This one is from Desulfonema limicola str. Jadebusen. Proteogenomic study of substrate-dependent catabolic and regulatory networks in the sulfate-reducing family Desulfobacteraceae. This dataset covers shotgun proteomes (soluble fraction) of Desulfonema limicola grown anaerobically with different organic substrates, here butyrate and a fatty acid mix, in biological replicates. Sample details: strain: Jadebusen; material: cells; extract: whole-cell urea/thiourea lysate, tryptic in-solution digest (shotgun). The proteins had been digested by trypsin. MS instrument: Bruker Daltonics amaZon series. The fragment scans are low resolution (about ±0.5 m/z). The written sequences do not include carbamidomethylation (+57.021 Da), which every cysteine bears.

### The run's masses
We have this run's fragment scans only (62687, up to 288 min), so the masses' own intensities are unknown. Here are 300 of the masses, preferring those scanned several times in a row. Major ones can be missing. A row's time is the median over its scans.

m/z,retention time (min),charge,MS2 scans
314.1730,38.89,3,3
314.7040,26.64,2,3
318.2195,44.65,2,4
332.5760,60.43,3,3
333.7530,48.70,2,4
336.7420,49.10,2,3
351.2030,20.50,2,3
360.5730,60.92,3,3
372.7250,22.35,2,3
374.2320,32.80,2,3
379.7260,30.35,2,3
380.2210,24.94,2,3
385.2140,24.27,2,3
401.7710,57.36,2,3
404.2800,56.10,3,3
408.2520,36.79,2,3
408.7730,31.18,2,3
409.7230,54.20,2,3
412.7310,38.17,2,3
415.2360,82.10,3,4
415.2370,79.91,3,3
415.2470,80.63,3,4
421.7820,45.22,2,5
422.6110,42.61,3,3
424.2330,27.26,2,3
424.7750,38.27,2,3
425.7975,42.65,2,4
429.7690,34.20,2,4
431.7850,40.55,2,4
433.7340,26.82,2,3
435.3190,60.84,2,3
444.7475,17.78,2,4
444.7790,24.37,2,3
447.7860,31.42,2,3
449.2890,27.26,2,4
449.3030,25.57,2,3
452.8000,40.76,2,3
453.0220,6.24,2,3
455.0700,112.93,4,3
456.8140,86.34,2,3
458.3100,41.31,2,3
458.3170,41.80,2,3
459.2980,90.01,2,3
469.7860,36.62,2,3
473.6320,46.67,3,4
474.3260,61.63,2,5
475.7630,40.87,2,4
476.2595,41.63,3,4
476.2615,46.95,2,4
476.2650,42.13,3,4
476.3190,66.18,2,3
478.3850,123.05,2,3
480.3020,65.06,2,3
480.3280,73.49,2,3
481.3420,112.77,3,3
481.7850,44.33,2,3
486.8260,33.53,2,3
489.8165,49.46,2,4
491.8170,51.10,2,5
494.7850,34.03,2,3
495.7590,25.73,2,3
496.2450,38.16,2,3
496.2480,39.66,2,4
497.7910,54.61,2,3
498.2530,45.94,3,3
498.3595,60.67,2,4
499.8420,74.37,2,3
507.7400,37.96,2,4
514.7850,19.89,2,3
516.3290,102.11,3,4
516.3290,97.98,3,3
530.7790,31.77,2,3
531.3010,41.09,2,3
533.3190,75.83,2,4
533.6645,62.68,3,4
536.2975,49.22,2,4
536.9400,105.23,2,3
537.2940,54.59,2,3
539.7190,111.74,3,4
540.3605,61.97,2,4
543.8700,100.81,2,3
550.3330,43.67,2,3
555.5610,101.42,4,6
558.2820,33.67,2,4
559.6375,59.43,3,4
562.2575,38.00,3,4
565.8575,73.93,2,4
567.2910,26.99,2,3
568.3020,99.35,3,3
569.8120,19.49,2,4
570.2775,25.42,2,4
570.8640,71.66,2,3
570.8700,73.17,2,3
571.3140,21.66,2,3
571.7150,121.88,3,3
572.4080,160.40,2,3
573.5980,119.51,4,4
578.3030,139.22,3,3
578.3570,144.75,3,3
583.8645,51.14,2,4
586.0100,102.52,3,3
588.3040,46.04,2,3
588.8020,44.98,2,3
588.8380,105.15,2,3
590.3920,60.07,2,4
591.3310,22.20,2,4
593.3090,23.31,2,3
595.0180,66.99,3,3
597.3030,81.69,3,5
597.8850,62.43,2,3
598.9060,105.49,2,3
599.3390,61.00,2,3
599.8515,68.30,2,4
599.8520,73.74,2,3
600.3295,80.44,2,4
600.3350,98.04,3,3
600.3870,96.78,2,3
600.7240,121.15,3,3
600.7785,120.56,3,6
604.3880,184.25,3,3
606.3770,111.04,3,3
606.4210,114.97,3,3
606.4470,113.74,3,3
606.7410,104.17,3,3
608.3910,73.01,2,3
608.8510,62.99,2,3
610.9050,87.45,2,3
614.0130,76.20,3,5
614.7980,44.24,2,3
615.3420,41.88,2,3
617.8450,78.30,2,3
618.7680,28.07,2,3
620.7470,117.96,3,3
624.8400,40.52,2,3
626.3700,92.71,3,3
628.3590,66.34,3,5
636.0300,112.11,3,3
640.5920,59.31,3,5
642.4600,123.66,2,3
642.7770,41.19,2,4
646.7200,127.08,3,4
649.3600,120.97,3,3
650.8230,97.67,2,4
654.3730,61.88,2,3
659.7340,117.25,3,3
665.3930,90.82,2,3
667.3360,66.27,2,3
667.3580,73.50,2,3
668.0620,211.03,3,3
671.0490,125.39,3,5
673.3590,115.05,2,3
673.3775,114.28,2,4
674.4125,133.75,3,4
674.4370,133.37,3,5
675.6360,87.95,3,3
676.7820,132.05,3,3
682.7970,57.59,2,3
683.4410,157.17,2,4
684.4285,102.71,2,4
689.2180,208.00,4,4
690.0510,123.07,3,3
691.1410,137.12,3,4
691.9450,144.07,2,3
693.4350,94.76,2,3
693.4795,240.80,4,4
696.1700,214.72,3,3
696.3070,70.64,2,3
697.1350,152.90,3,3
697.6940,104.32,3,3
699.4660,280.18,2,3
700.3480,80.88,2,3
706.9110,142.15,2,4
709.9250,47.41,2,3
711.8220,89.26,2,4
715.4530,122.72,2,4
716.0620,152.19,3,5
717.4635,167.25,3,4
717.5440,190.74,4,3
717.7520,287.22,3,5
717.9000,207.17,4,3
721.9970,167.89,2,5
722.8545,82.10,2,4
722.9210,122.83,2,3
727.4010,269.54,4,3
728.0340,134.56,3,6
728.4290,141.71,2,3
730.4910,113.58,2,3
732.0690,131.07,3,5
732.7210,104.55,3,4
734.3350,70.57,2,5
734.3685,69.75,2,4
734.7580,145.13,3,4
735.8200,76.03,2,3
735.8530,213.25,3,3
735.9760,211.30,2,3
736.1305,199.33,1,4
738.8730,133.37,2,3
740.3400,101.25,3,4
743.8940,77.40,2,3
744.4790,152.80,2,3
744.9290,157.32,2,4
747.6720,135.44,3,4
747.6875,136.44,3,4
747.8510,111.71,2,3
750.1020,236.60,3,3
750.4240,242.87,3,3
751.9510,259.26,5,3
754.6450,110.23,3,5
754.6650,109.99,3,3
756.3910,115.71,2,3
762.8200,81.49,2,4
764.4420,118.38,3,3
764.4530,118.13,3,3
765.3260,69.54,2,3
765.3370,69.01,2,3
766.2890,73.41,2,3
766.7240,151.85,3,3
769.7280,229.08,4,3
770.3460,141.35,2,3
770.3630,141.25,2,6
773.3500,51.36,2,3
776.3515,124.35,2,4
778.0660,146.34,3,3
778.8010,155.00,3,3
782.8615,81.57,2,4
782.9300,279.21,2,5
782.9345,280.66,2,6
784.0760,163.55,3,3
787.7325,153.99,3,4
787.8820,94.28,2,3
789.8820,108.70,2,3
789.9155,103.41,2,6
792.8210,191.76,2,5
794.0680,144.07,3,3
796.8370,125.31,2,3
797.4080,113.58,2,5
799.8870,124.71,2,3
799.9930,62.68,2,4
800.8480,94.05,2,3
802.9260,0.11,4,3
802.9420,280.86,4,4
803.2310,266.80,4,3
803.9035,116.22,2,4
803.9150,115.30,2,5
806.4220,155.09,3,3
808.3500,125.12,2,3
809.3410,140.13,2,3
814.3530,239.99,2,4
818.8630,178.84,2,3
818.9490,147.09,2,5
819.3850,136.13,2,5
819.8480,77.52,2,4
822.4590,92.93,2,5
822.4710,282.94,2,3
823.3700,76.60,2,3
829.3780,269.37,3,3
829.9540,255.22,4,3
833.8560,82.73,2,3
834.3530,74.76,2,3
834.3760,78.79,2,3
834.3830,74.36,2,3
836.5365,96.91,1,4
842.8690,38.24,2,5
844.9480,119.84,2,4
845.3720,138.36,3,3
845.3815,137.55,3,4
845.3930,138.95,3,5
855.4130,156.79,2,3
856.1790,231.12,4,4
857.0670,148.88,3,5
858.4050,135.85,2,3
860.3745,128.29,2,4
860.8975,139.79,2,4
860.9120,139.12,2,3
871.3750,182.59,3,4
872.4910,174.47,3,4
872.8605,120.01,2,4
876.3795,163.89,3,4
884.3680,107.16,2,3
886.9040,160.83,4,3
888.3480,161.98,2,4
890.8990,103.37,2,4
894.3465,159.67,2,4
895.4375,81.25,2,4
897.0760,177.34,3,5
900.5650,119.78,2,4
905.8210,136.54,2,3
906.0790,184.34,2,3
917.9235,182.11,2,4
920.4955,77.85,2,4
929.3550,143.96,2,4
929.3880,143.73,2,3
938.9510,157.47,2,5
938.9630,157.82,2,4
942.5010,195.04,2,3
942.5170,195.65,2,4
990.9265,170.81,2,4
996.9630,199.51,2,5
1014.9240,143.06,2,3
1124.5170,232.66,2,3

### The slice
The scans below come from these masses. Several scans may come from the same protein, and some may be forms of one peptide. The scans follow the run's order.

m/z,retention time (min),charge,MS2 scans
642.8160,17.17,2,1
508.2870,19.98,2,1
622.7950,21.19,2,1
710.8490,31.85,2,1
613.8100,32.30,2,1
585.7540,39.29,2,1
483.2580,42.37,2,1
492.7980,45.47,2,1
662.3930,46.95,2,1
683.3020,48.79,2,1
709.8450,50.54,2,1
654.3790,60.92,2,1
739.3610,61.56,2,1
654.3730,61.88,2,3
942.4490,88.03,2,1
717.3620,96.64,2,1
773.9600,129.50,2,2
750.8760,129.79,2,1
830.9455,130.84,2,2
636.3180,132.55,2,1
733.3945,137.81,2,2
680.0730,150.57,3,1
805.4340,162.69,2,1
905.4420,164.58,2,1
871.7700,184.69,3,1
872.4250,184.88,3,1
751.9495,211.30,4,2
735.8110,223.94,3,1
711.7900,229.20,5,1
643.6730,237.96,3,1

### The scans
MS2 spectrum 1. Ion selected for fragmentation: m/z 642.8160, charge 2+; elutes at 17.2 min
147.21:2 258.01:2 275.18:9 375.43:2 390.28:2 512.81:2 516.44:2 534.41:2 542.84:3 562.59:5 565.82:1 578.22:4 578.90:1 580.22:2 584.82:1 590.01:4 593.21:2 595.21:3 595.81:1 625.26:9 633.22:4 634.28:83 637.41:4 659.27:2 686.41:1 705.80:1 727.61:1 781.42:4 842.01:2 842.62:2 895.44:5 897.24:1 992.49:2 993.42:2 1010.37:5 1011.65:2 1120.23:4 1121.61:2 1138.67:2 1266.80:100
Peak annotations: y2 +KK 275.18; y3 +D 390.28; y5 +ED 634.28; y9^2 542.84; y10^2 +A 578.22; b5 580.22; b8 +AED 895.44; b9 +D 1010.37; b6-H2O 633.22; b9-H2O 992.49; b9-H2O+i 993.42
Peptide: EAELHAEDDKK
Confidence: near certain, 98%
Protein: Chaperone protein DnaK (dnaK, A0A975GEU7)

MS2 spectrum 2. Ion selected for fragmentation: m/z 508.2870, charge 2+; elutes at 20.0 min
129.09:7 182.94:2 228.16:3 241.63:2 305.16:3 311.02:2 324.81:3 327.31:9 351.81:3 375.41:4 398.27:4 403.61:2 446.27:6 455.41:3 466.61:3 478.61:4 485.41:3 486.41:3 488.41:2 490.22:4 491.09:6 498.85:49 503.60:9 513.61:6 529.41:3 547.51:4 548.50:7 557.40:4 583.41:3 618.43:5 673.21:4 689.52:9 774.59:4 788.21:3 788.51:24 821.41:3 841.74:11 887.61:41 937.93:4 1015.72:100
Peak annotations: y3 +AER 375.41; y4 +A 446.27; y5 +T 547.51; y6 +A 618.43; y7 +A 689.52; y8 +V 788.51; y9 +V 887.61; b2 +KV 228.16; b3 +V 327.31; b4 +A 398.27; b9 841.74; y5-H2O 529.41; precursor-H2O^2 498.85
Peptide: KVVAATAAER
Confidence: near certain, 99%
Protein: Cyclohex-1-ene-1-carbonyl-CoA dehydrogenase (bcd, A0A975B9W8)

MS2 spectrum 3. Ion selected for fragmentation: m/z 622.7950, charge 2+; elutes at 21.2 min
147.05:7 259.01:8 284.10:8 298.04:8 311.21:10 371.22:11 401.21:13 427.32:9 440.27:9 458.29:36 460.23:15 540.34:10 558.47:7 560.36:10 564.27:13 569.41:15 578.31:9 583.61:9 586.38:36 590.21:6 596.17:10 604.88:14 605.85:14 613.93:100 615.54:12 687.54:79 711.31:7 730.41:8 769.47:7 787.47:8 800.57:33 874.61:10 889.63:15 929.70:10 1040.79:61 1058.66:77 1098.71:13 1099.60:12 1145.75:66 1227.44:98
Peak annotations: y1 +K 147.05; y2 +H 284.10; y3 +S 371.22; y4 +S 458.29; y5 +Q 586.38; y6 +T 687.54; y7 +L 800.57; y7^2 401.21; y8 +E 929.70; y9 +E 1058.66; y10 +S 1145.75; b5 558.47; b7 +TQ 787.47; b8 +S 874.61; b10 +SH 1098.71; y4-H2O 440.27; y5-NH3 569.41; b4-H2O 427.32; b5-H2O 540.34; b7-H2O 769.47; precursor-H2O^2 613.93
Peptide: VSEELTQSSHK
Confidence: near certain, 99%
Protein: Chaperone protein DnaK (dnaK, A0A975GEU7)

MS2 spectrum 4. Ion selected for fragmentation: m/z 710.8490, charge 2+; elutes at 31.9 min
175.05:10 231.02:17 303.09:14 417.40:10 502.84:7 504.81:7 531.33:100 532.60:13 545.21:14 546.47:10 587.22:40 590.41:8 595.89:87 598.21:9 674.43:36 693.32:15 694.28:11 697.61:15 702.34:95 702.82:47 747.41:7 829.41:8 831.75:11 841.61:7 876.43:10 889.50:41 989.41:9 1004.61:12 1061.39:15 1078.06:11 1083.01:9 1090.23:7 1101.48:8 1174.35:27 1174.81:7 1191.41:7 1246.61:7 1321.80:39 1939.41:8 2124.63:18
Peak annotations: y1 +R 175.05; y2 +K 303.09; y4 +EI 545.21; y5 +E 674.43; y7 +NT 889.50; y8 +D 1004.61; y8^2 502.84; y9 +G 1061.39; y9^2 531.33; y10^2 +E 595.89; y11 +M 1321.80; b2 +VM 231.02; b4 +EG 417.40; b7 +DNT 747.41; b8 +E 876.43; b11 +EIK 1246.61; b10-NH3 1101.48; precursor-NH3^2 702.82
Peptide: VMEGDNTEEIKR
Confidence: near certain, 99%
Protein: Chaperone protein DnaK (dnaK, A0A975GEU7)

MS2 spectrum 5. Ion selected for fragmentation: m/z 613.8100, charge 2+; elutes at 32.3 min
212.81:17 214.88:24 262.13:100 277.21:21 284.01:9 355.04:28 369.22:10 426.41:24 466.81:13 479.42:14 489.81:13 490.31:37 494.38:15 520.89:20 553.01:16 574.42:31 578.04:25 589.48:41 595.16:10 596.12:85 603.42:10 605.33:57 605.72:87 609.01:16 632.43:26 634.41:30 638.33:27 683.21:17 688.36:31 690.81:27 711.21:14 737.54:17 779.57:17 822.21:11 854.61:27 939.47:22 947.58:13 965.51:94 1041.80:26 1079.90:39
Peak annotations: y2 +SR 262.13; y4 +LD 490.31; y5 +V 589.48; y6 +V 688.36; y8 +HN 939.47; y9^2 +T 520.89; b6 638.33; b7 +V 737.54; b7^2 369.22; b9 +LD 965.51; b9-H2O 947.58; precursor-NH3^2 605.72
Peptide: GETHNVVLDSR
Confidence: very likely, 90%
Protein: TerD domain-containing protein (dnl_28430, A0A975B820)

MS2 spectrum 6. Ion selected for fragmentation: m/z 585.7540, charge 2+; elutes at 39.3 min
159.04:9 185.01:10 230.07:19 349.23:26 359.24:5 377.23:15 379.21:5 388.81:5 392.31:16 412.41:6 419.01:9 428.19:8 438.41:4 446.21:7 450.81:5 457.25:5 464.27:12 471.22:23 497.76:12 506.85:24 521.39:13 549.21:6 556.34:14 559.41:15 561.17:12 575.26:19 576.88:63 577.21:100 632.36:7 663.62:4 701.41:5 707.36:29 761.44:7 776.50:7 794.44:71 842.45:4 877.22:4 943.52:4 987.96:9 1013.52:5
Peak annotations: y3 +NMK 392.31; y4 +E 521.39; y6 +EG 707.36; y7 +S 794.44; y8^2 +F 471.22; y9^2 +A 506.85; b2 +TG 159.04; b3 +A 230.07; b4 +F 377.23; b5 +S 464.27; y5-NH3 561.17; y7-H2O 776.50; y7-H2O^2 388.81; y9-H2O^2 497.76; b4-H2O 359.24; b5-H2O 446.21; b6-H2O 575.26; b7-H2O 632.36; b8-H2O 761.44; a4 349.23; precursor-H2O^2 577.21
Peptide: TGAFSEGENMK
Confidence: near certain, 99%
Protein: TerD domain-containing protein (dnl_28430, A0A975B820)

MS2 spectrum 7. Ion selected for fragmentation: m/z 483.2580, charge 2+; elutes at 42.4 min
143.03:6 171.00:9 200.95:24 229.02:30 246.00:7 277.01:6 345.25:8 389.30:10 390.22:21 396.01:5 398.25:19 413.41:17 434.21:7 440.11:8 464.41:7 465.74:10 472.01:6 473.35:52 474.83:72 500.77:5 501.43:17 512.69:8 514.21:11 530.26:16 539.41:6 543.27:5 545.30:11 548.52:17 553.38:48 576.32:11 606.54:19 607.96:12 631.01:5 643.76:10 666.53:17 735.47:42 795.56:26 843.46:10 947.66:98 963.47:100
Peak annotations: y3 +SQR 390.22; y4 +Y 553.38; y5 +L 666.53; y6 +E 795.56; y6^2 398.25; b2 +AV 171.00; b4 +EL 413.41; b5 +Y 576.32; y6-H2O^2 389.30; a2 143.03; a5 548.52
Peptide: AVELYSQR
Confidence: likely, 70%
Protein: Rubrerythrin (dnl_50310, A0A975BC44), if the peptide is right

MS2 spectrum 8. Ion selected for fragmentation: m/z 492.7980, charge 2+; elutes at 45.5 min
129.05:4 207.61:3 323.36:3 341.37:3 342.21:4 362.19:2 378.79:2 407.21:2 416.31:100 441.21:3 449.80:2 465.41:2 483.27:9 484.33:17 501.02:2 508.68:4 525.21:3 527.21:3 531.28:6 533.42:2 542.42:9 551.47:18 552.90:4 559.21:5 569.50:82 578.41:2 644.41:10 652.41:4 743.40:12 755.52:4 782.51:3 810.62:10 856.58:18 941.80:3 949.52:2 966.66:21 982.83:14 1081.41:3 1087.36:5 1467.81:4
Peak annotations: y4 416.31; y5 +D 531.28; y6 +L 644.41; y7 +V 743.40; y8 +L 856.58; b3 +KLV 341.37; b5 +LD 569.50; b8 +PGS 810.62; b3-H2O 323.36; b5-H2O 551.47; a8 782.51
Peptide: KLVLDPGSR
Confidence: near certain, 99%
Protein: Acetyl-CoA decarbonylase/synthase complex, subunit gamma (cdhE, A0A975B8R6)

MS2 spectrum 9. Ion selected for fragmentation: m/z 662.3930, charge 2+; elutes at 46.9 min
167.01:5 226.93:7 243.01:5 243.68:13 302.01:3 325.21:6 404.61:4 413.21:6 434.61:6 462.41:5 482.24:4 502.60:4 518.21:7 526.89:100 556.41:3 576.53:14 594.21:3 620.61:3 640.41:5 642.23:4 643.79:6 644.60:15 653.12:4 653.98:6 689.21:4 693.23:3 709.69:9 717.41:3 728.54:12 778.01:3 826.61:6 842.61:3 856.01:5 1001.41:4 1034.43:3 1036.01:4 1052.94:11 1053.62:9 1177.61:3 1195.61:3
Peak annotations: y4 502.60; y6 +PE 728.54; y7 +N 842.61; y9 +PI 1052.94; y9^2 526.89; y10^2 +V 576.53
Peptide: TAVPINPEVQKK
Confidence: very likely, 95%
Protein: Pyruvate carboxylase subunit B, PycB-like (dnl_16480, A0A975GFN9)

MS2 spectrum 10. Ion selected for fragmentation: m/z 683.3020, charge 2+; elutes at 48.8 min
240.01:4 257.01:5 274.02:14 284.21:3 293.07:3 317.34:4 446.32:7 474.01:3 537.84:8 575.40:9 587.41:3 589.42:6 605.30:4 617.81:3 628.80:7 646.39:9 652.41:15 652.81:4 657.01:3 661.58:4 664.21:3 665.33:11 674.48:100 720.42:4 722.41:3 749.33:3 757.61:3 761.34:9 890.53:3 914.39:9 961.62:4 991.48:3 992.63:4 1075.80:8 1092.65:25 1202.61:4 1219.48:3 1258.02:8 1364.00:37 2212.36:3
Peak annotations: y3 +GIK 317.34; y4 +E 446.32; y5 +E 575.40; y6 +A 646.39; y7 +D 761.34; y8 +E 890.53; y9 +T 991.48; y10 +T 1092.65; b2 +LC 274.02; b5 +TTE 605.30; b6 +D 720.42; b11 1219.48; y10-H2O^2 537.84; y11-H2O^2 617.81; b5-H2O 587.41; b11-NH3 1202.61; precursor-H2O^2 674.48
Peptide: LCTTEDAEEGIK
Confidence: near certain, 99%
Protein: Enoyl-CoA hydratase domain-containing protein 3, mitochondrial (dnl_52160, A0A975BCG7)

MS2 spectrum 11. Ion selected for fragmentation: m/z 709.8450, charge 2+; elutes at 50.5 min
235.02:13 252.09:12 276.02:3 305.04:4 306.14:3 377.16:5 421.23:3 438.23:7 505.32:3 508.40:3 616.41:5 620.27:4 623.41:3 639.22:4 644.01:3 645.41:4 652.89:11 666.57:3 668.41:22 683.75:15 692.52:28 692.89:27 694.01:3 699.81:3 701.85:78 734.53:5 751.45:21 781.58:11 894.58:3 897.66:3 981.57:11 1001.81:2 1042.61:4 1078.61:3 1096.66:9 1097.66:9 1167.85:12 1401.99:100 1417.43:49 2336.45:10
Peak annotations: y3 +TEK 377.16; y4 +Q 505.32; y5 +Y 668.41; y6 +I 781.58; y7 +L 894.58; y8 +S 981.57; y9 +D 1096.66; y10 +A 1167.85; y11^2 +H 652.89; b2 +NH 252.09; b4 +AD 438.23; b7 +SLI 751.45; b9 +YQ 1042.61; y9-H2O 1078.61; y11-H2O^2 644.01; b2-NH3 235.02; b4-NH3 421.23; b5-NH3 508.40; b6-H2O 620.27; b7-NH3 734.53; b8-NH3 897.66
Peptide: NHADSLIYQTEK
Confidence: near certain, 99%
Protein: Chaperone protein DnaK (dnaK, A0A975GEU7)

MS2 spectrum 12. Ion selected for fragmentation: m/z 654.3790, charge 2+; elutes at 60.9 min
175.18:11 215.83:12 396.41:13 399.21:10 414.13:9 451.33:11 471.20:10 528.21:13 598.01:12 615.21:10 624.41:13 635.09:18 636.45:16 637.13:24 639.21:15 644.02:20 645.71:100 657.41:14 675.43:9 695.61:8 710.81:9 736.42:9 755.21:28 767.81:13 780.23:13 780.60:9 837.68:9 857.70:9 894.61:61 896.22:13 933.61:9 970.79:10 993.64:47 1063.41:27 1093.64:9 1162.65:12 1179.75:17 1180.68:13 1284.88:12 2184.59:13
Peak annotations: y1 +R 175.18; y3 +LY 451.33; y6 +ETV 780.23; y7 +G 837.68; y8 +G 894.61; y9 +V 993.64; y11 +SV 1179.75; b4 414.13; b5 +G 471.20; b6 +G 528.21; b7 +E 657.41; b9 +TV 857.70; b10 +L 970.79; y11-NH3 1162.65; b4-H2O 396.41; b7-H2O 639.21; precursor-H2O^2 645.71; y11+i 1180.68
Peptide: KSVVGGETVLYR
Confidence: near certain, 99%
Protein: Acetyl-CoA decarbonylase/synthase complex, subunit gamma (cdhE, A0A975B8R6)

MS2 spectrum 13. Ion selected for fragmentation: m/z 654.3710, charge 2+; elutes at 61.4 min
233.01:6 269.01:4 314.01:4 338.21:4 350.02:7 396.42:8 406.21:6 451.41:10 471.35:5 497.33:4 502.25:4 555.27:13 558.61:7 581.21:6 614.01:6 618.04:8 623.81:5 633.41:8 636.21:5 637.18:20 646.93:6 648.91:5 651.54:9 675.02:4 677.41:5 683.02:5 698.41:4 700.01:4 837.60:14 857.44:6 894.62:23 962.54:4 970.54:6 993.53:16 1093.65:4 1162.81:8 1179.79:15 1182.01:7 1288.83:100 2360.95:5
Same precursor as scan 12 and at about the same time. Recurring here: that scan's b5, b10, y3, y7, y8, y9 and y11.
Peak annotations: y2 +YR 338.21; y3 +L 451.41; y5 +TV 651.54; y7 +GE 837.60; y8 +G 894.62; y9 +V 993.53; y9^2 497.33; y11 +SV 1179.79; b5 471.35; b10 970.54; y5-H2O 633.41; y11-NH3 1162.81; b4-H2O 396.42
Peptide: KSVVGGETVLYR
Confidence: near certain, 99%
Protein: Acetyl-CoA decarbonylase/synthase complex, subunit gamma (cdhE, A0A975B8R6)

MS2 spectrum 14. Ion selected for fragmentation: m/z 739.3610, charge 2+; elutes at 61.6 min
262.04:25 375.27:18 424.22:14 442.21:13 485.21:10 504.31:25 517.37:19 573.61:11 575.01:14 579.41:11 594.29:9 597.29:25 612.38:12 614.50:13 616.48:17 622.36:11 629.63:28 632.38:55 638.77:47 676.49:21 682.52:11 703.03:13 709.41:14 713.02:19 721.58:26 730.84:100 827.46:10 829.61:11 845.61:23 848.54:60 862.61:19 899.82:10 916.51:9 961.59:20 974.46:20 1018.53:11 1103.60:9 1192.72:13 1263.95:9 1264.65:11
Peak annotations: y2 +DK 262.04; y3 +I 375.27; y4 +E 504.31; y7 +SQE 848.54; y8 +L 961.59; y9 +G 1018.53; y11 +SS 1192.72; y12 +A 1263.95; y12^2 632.38; b6 517.37; b9 +LSQ 845.61; b10 +E 974.46; b11 +E 1103.60; y5-NH3 616.48; b5-H2O 442.21; b7-H2O 612.38; b9-H2O 827.46; precursor-H2O^2 730.84
Peptide: ITASSGLSQEEIDK
Confidence: near certain, 99%
Protein: Chaperone protein DnaK (dnaK, A0A975GEU7)

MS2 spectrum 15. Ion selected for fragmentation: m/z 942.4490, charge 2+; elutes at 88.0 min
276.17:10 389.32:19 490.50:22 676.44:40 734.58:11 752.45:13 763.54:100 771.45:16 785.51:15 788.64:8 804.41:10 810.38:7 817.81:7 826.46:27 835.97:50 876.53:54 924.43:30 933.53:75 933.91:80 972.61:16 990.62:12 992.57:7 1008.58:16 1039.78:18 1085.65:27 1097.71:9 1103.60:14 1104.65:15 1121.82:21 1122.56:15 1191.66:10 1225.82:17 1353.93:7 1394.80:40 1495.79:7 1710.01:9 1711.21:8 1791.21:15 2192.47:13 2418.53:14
Peak annotations: y2 +TR 276.17; y3 +L 389.32; y4 +T 490.50; y6 +GE 676.44; y7 +S 763.54; y8 +I 876.53; y9 +Y 1039.78; y11 +EG 1225.82; y12 +Q 1353.93; y13^2 +N 734.58; b7 788.64; b9 +GY 1008.58; b10 +I 1121.82; b13 +SGE 1394.80; b14 +T 1495.79; b16 +LT 1710.01; y15-H2O^2 826.46; b7-NH3 771.45; b9-H2O 990.62; b10-H2O 1103.60; b10-NH3 1104.65; b11-NH3 1191.66; precursor-H2O^2 933.91
Peptide: TLTTNQEGYISGETLTR
Confidence: near certain, 99%
Protein: Antibiotic biosynthesis monooxygenase domain-containing protein (dnl_22110, A0A975B705)

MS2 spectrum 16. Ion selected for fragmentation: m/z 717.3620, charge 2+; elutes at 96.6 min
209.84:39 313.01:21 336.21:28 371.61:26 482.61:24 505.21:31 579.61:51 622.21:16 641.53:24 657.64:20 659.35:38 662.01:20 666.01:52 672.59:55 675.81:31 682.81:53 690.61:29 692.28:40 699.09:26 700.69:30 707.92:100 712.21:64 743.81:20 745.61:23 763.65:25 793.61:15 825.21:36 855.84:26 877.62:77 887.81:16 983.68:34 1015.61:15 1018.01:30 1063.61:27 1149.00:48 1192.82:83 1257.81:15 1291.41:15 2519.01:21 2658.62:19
Peak annotations: y4 579.61; y5 +L 692.28; y6 +A 763.65; y7 +N 877.62; y8 +W 1063.61; y9 +E 1192.82; b3 +LKE 371.61; b5^2 +WN 336.21; b7 +AL 855.84; b8 +Q 983.68; y6-H2O 745.61; precursor-H2O^2 707.92
Peptide: LKEWNALQFER
Confidence: near certain, 99%
Protein: Acetyl-CoA decarbonylase/synthase complex, subunit gamma (cdhE, A0A975B8R6)

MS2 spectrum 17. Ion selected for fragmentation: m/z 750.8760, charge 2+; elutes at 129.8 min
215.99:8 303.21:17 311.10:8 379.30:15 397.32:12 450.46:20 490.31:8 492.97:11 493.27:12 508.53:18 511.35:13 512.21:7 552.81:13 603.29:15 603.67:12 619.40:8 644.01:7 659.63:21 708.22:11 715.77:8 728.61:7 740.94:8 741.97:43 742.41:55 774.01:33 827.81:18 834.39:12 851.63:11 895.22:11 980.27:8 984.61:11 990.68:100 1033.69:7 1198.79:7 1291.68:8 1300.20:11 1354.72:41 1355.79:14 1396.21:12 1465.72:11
Peak annotations: y3 +GVK 303.21; y4 +F 450.46; y9 990.68; y10^2 +N 552.81; y11^2 +T 603.29; b4 397.32; b5 +N 511.35; b8 +PEN 851.63; b11 +TVF 1198.79; b13 +GV 1354.72; b4-H2O 379.30; b5-H2O 493.27; b8-NH3 834.39; b10-H2O 1033.69; precursor-H2O^2 741.97; b13+i 1355.79
Peptide: (pyro)-QAITNPENTVFGVK
Confidence: near certain, 99%
Protein: Chaperone protein DnaK (dnaK, A0A975GEU7)

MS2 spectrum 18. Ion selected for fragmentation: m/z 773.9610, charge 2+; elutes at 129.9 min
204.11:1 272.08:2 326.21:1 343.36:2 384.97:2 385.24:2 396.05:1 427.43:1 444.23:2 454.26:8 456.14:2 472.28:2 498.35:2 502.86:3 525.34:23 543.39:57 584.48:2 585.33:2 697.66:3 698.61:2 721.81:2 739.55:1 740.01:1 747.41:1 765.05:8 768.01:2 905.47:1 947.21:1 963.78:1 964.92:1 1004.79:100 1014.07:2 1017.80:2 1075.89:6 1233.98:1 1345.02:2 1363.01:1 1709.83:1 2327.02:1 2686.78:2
Peak annotations: y6 584.48; y7 +L 697.66; y10 +PPI 1004.79; y10^2 502.86; y11 +A 1075.89; b5 472.28; b6 +A 543.39; y14-H2O 1345.02; b5-H2O 454.26; b6-H2O 525.34; precursor-H2O^2 765.05
Peptide: LAEASAPPILPVAIGK
Confidence: near certain, 99%
Protein: Acetyl-CoA decarbonylase/synthase complex, subunit gamma (cdhE, A0A975B8R6)

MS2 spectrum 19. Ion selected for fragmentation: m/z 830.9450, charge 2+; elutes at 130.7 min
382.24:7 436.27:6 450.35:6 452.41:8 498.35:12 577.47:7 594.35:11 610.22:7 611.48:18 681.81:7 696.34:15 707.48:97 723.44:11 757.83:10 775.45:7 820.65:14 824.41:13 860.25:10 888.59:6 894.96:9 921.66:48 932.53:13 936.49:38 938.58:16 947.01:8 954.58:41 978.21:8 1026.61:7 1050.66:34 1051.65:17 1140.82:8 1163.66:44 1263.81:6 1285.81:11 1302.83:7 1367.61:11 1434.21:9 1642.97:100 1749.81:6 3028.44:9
Peak annotations: y5 610.22; y6 +P 707.48; y7 +L 820.65; y8 +T 921.66; y9 +E 1050.66; y10 +I 1163.66; y13 +GNV 1434.21; b5 498.35; b6 +I 611.48; b9 +ETL 954.58; b13 1367.61; y8-H2O^2 452.41; b4-NH3 382.24; b6-NH3 594.35; b7-NH3 723.44; b8-NH3 824.41; b9-H2O 936.49
Peptide: VQGNVIETLPNAMFK
Confidence: near certain, 99%
Protein: Translation initiation factor IF-1 (infA, A0A975B4X9)

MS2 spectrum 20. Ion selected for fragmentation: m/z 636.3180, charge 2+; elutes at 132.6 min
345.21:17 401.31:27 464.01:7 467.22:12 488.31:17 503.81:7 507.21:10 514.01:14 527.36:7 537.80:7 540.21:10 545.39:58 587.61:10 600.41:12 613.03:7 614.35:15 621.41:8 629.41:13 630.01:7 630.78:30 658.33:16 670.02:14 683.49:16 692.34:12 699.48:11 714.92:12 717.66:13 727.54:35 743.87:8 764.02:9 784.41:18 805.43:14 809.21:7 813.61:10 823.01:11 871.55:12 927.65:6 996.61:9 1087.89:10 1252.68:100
Peak annotations: y3 +PER 401.31; y4 +S 488.31; y5 +G 545.39; y6 +I 658.33; y7 +F 805.43; b4 467.22; b5 +F 614.35; b6 +I 727.54; b7 +G 784.41; b8 +S 871.55; y5-H2O 527.36
Peptide: FGFDFIGSPER
Confidence: near certain, 99%
Protein: Formate dehydrogenase domain-containing protein (dnl_05790, A0A975GEL8)

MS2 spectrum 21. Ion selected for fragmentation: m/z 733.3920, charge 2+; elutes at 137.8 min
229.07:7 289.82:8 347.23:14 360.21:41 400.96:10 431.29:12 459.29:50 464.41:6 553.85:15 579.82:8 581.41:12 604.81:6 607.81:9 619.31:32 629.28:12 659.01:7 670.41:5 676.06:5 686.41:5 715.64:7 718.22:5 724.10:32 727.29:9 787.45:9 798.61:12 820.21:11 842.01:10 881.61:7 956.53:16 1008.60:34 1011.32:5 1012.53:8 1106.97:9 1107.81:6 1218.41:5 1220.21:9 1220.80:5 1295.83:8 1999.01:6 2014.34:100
Peak annotations: y3 +TVK 347.23; y5 +YA 581.41; y10^2 553.85; y11^2 +M 619.31; y12^2 +L 676.06; b3 +DLM 360.21; b4 +V 459.29; a4 431.29; precursor-H2O^2 724.10
Peptide: DLMVPLSEYATVK
Confidence: near certain, 99%
Protein: CBS domain-containing protein (dnl_40200, A0A975BAG5)

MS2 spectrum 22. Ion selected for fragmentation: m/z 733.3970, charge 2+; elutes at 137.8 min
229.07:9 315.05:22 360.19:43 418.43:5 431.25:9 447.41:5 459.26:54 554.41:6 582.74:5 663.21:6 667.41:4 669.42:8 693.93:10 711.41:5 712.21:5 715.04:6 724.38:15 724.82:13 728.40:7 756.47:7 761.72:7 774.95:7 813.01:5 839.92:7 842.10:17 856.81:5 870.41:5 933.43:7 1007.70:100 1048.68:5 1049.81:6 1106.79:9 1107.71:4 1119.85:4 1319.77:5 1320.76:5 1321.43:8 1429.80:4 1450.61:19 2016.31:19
Peak annotations: y4 418.43; y9 1007.70; y10 +V 1106.79; b2 +DL 229.07; b3 +M 360.19; b4 +V 459.26; b6 +PL 669.42; b7 +S 756.47; b9 +EY 1048.68; b12 +ATV 1319.77; a4 431.25; a7 728.40; precursor-H2O^2 724.38; y10+i 1107.71; b12+i 1320.76
Peptide: DLMVPLSEYATVK
Confidence: near certain, 99%
Protein: CBS domain-containing protein (dnl_40200, A0A975BAG5)

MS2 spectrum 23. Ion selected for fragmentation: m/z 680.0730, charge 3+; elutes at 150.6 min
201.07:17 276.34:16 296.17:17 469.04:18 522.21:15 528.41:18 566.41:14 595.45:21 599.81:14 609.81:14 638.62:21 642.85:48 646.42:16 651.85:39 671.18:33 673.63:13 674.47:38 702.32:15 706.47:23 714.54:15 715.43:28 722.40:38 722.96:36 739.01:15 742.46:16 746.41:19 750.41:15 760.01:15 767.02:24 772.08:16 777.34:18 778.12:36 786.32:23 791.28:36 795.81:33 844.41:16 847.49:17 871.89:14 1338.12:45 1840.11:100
Peak annotations: none made
Peptide: none found

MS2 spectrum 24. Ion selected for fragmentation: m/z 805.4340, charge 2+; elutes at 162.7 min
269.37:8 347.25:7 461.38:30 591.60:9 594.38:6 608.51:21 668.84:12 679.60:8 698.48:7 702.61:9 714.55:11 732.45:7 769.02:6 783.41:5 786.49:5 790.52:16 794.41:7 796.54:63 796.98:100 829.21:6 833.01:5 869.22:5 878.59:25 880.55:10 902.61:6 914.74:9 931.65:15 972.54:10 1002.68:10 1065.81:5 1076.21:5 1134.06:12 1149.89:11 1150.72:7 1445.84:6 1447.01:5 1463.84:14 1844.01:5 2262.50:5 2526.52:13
Peak annotations: y3 +TVK 347.25; y4 +N 461.38; y5 +F 608.51; y6 +A 679.60; y8 +AQ 878.59; y13^2 698.48; b7 732.45; b9 +AQ 931.65; b10 +A 1002.68; b11 +F 1149.89; b14 +NTV 1463.84; y7-NH3 790.52; b3-NH3 269.37; b7-H2O 714.55; b8-NH3 786.49; b14-H2O 1445.84; precursor-H2O^2 796.54; b11+i 1150.72; b14-H2O+i 1447.01
Peptide: TIADFLAAQAFNTVK
Confidence: near certain, 99%
Protein: Bifunctional purine biosynthesis protein PurH domain-containing protein (dnl_28010, A0A975B8A4)

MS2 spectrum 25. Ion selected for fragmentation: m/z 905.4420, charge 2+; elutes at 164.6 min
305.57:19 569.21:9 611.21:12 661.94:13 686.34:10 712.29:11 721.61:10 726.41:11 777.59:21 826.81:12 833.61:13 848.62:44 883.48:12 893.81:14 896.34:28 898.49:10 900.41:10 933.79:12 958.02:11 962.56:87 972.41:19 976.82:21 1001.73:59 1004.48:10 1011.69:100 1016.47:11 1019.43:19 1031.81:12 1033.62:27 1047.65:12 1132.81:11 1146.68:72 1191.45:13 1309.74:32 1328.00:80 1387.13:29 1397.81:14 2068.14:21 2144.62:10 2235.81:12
Peak annotations: y7 777.59; y8 +A 848.62; y9 +Y 1011.69; b6 686.34; b8 +LY 962.56; b9 +A 1033.62; b10 +I 1146.68; b11 +Y 1309.74; b5-H2O 569.21; b9-NH3 1016.47; precursor-H2O^2 896.34
Peptide: DIDDQVLYAIYPVTGK
Confidence: very likely, 90%
Protein: Pyruvate carboxylase subunit B, PycB-like (dnl_16480, A0A975GFN9)

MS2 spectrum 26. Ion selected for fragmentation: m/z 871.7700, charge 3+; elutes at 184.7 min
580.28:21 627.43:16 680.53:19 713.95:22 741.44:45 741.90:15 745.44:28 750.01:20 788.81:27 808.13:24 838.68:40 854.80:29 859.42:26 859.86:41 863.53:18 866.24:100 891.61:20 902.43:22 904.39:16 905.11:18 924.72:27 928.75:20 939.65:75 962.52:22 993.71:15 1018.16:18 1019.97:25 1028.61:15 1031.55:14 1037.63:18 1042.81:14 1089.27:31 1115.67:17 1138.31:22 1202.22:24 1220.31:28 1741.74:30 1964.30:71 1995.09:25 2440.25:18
Peak annotations: y4 580.28; y7 +MDL 939.65; y10^2 +SQV 627.43; y12^2 +NN 741.44; y14^2 +LI 854.80; y16^2 +SE 962.52; y17 +A 1995.09; b15^2 788.81; b22^2 1220.31; precursor-H2O^3 866.24
Peptide: ITSGFIASELINNSQVMDLEEFR
Confidence: very likely, 90%
Protein: TerD domain-containing protein (dnl_28430, A0A975B820)

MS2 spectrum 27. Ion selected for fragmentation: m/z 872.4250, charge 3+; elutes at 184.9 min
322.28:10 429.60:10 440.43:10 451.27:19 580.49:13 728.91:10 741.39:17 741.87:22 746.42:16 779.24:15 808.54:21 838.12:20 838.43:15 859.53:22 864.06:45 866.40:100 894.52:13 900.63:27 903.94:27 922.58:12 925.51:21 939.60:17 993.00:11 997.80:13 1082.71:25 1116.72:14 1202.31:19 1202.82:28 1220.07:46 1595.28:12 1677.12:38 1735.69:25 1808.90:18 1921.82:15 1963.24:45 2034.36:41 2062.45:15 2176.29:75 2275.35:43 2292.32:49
Peak annotations: y2 +FR 322.28; y3 +E 451.27; y4 +E 580.49; y6 +DL 808.54; y7 +M 939.60; y12^2 741.87; b16^2 838.43; b17^2 +M 903.94; b18 +D 1921.82; b20^2 +LE 1082.71; y7-NH3 922.58; precursor-H2O^3 866.40
Peptide: ITSGFIASELINN(deam)SQVMDLEEFR as its M+1 isotope
Confidence: toss-up, 40%
Other possibilities: ITSGFIASELIN(deam)NSQVMDLEEFR as its M+1 isotope - long shot, 35%; ITSGFIASELINNSQ(deam)VMDLEEFR as its M+1 isotope - long shot, 10%; ITSGFIASELINNSQVMDLEEFR as its M+2 isotope - long shot, 5%
Protein: TerD domain-containing protein (dnl_28430, A0A975B820)

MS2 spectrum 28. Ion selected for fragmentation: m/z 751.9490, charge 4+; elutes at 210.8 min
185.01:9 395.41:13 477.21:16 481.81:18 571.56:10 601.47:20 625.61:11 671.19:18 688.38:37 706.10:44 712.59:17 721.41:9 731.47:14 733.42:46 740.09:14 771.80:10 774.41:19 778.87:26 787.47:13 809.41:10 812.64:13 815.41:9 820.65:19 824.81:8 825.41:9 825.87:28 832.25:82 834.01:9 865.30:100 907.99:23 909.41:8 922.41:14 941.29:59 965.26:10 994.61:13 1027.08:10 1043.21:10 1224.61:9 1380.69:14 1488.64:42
Peak annotations: none made
Peptide: unknown

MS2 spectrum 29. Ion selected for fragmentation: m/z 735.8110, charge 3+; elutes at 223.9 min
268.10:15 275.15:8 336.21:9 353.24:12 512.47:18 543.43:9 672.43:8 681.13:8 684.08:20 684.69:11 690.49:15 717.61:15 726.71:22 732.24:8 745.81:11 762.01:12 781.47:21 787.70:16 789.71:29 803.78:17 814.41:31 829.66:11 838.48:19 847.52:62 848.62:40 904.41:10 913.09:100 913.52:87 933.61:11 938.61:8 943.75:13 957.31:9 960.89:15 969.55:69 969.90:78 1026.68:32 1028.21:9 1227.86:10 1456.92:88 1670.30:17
Peak annotations: none made
Peptide: not identified

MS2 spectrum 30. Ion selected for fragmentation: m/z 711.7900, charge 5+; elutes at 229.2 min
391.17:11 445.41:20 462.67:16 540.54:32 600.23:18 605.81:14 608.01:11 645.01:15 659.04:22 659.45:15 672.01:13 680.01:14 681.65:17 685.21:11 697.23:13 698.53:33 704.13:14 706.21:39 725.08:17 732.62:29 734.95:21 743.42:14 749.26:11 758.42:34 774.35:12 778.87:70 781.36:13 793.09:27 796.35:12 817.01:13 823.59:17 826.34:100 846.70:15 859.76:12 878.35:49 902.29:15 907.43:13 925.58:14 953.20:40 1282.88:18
Peak annotations: none made
Peptide: no peptide assigned

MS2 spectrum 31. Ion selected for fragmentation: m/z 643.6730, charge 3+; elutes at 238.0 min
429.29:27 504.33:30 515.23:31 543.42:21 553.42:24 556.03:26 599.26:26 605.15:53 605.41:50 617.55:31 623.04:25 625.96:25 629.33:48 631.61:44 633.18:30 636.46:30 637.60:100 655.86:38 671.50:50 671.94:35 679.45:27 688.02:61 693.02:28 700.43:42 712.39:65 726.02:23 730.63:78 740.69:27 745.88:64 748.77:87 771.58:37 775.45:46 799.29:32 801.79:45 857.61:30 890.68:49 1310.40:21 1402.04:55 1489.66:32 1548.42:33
Peak annotations: none made
Peptide: not identified

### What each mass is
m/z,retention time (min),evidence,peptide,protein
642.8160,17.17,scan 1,EAELHAEDDKK,dnaK
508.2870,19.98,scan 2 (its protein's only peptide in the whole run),KVVAATAAER,bcd (rests on one peptide)
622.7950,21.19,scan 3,VSEELTQSSHK,dnaK
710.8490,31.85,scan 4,VMEGDNTEEIKR,dnaK
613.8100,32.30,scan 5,GETHNVVLDSR,TerD domain-containing protein (A0A975B820)
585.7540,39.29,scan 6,TGAFSEGENMK,TerD domain-containing protein (A0A975B820)
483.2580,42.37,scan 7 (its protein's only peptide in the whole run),AVELYSQR (uncertain),"Rubrerythrin (A0A975BC44), if the peptide is right (rests on one peptide)"
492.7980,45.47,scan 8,KLVLDPGSR,cdhE
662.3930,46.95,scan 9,TAVPINPEVQKK,"Pyruvate carboxylase subunit B, PycB-like (A0A975GFN9)"
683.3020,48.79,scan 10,LCTTEDAEEGIK,"Enoyl-CoA hydratase domain-containing protein 3, mitochondrial (A0A975BCG7)"
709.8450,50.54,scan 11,NHADSLIYQTEK,dnaK
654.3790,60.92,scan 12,KSVVGGETVLYR,cdhE
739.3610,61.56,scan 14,ITASSGLSQEEIDK,dnaK
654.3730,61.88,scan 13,KSVVGGETVLYR,cdhE
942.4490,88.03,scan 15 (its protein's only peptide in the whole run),TLTTNQEGYISGETLTR,Antibiotic biosynthesis monooxygenase domain-containing protein (A0A975B705) (rests on one peptide)
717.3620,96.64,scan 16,LKEWNALQFER,cdhE
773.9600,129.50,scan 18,LAEASAPPILPVAIGK,cdhE
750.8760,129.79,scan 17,(pyro)-QAITNPENTVFGVK,dnaK
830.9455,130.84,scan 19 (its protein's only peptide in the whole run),VQGNVIETLPNAMFK,infA (rests on one peptide)
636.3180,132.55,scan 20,FGFDFIGSPER,Formate dehydrogenase domain-containing protein (A0A975GEL8)
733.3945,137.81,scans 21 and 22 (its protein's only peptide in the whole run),DLMVPLSEYATVK,CBS domain-containing protein (A0A975BAG5) (rests on one peptide)
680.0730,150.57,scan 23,no label,-
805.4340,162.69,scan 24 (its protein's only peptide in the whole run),TIADFLAAQAFNTVK,Bifunctional purine biosynthesis protein PurH domain-containing protein (A0A975B8A4) (rests on one peptide)
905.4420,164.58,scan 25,DIDDQVLYAIYPVTGK,"Pyruvate carboxylase subunit B, PycB-like (A0A975GFN9)"
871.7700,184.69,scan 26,ITSGFIASELINNSQVMDLEEFR,TerD domain-containing protein (A0A975B820)
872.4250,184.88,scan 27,ITSGFIASELINN(deam)SQVMDLEEFR as its M+1 isotope (uncertain),TerD domain-containing protein (A0A975B820)
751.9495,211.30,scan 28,no label,-
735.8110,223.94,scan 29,no label,-
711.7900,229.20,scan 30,no label,-
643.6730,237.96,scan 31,no label,-

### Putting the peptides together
- Scans 1, 3, 4, 11, 14 and 17: 6 peptides of Chaperone protein DnaK (dnaK, A0A975GEU7). These scans cover residues 57-70, 496-509, 513-523, 532-543 and 570-592 of its 641 residues.
- Scans 5, 6, 26 and 27: 3 peptides of TerD domain-containing protein (dnl_28430, A0A975B820). These scans cover residues 127-137, 148-170 and 277-287 of its 386 residues.
- Scans 8, 12, 13, 16 and 18: 4 peptides of Acetyl-CoA decarbonylase/synthase complex, subunit gamma (cdhE, A0A975B8R6). These scans cover residues 53-68, 72-83, 111-121 and 228-236 of its 447 residues.
- Scans 9 and 25: 2 peptides of Pyruvate carboxylase subunit B, PycB-like (dnl_16480, A0A975GFN9). These scans cover residues 407-418 and 455-470 of its 671 residues.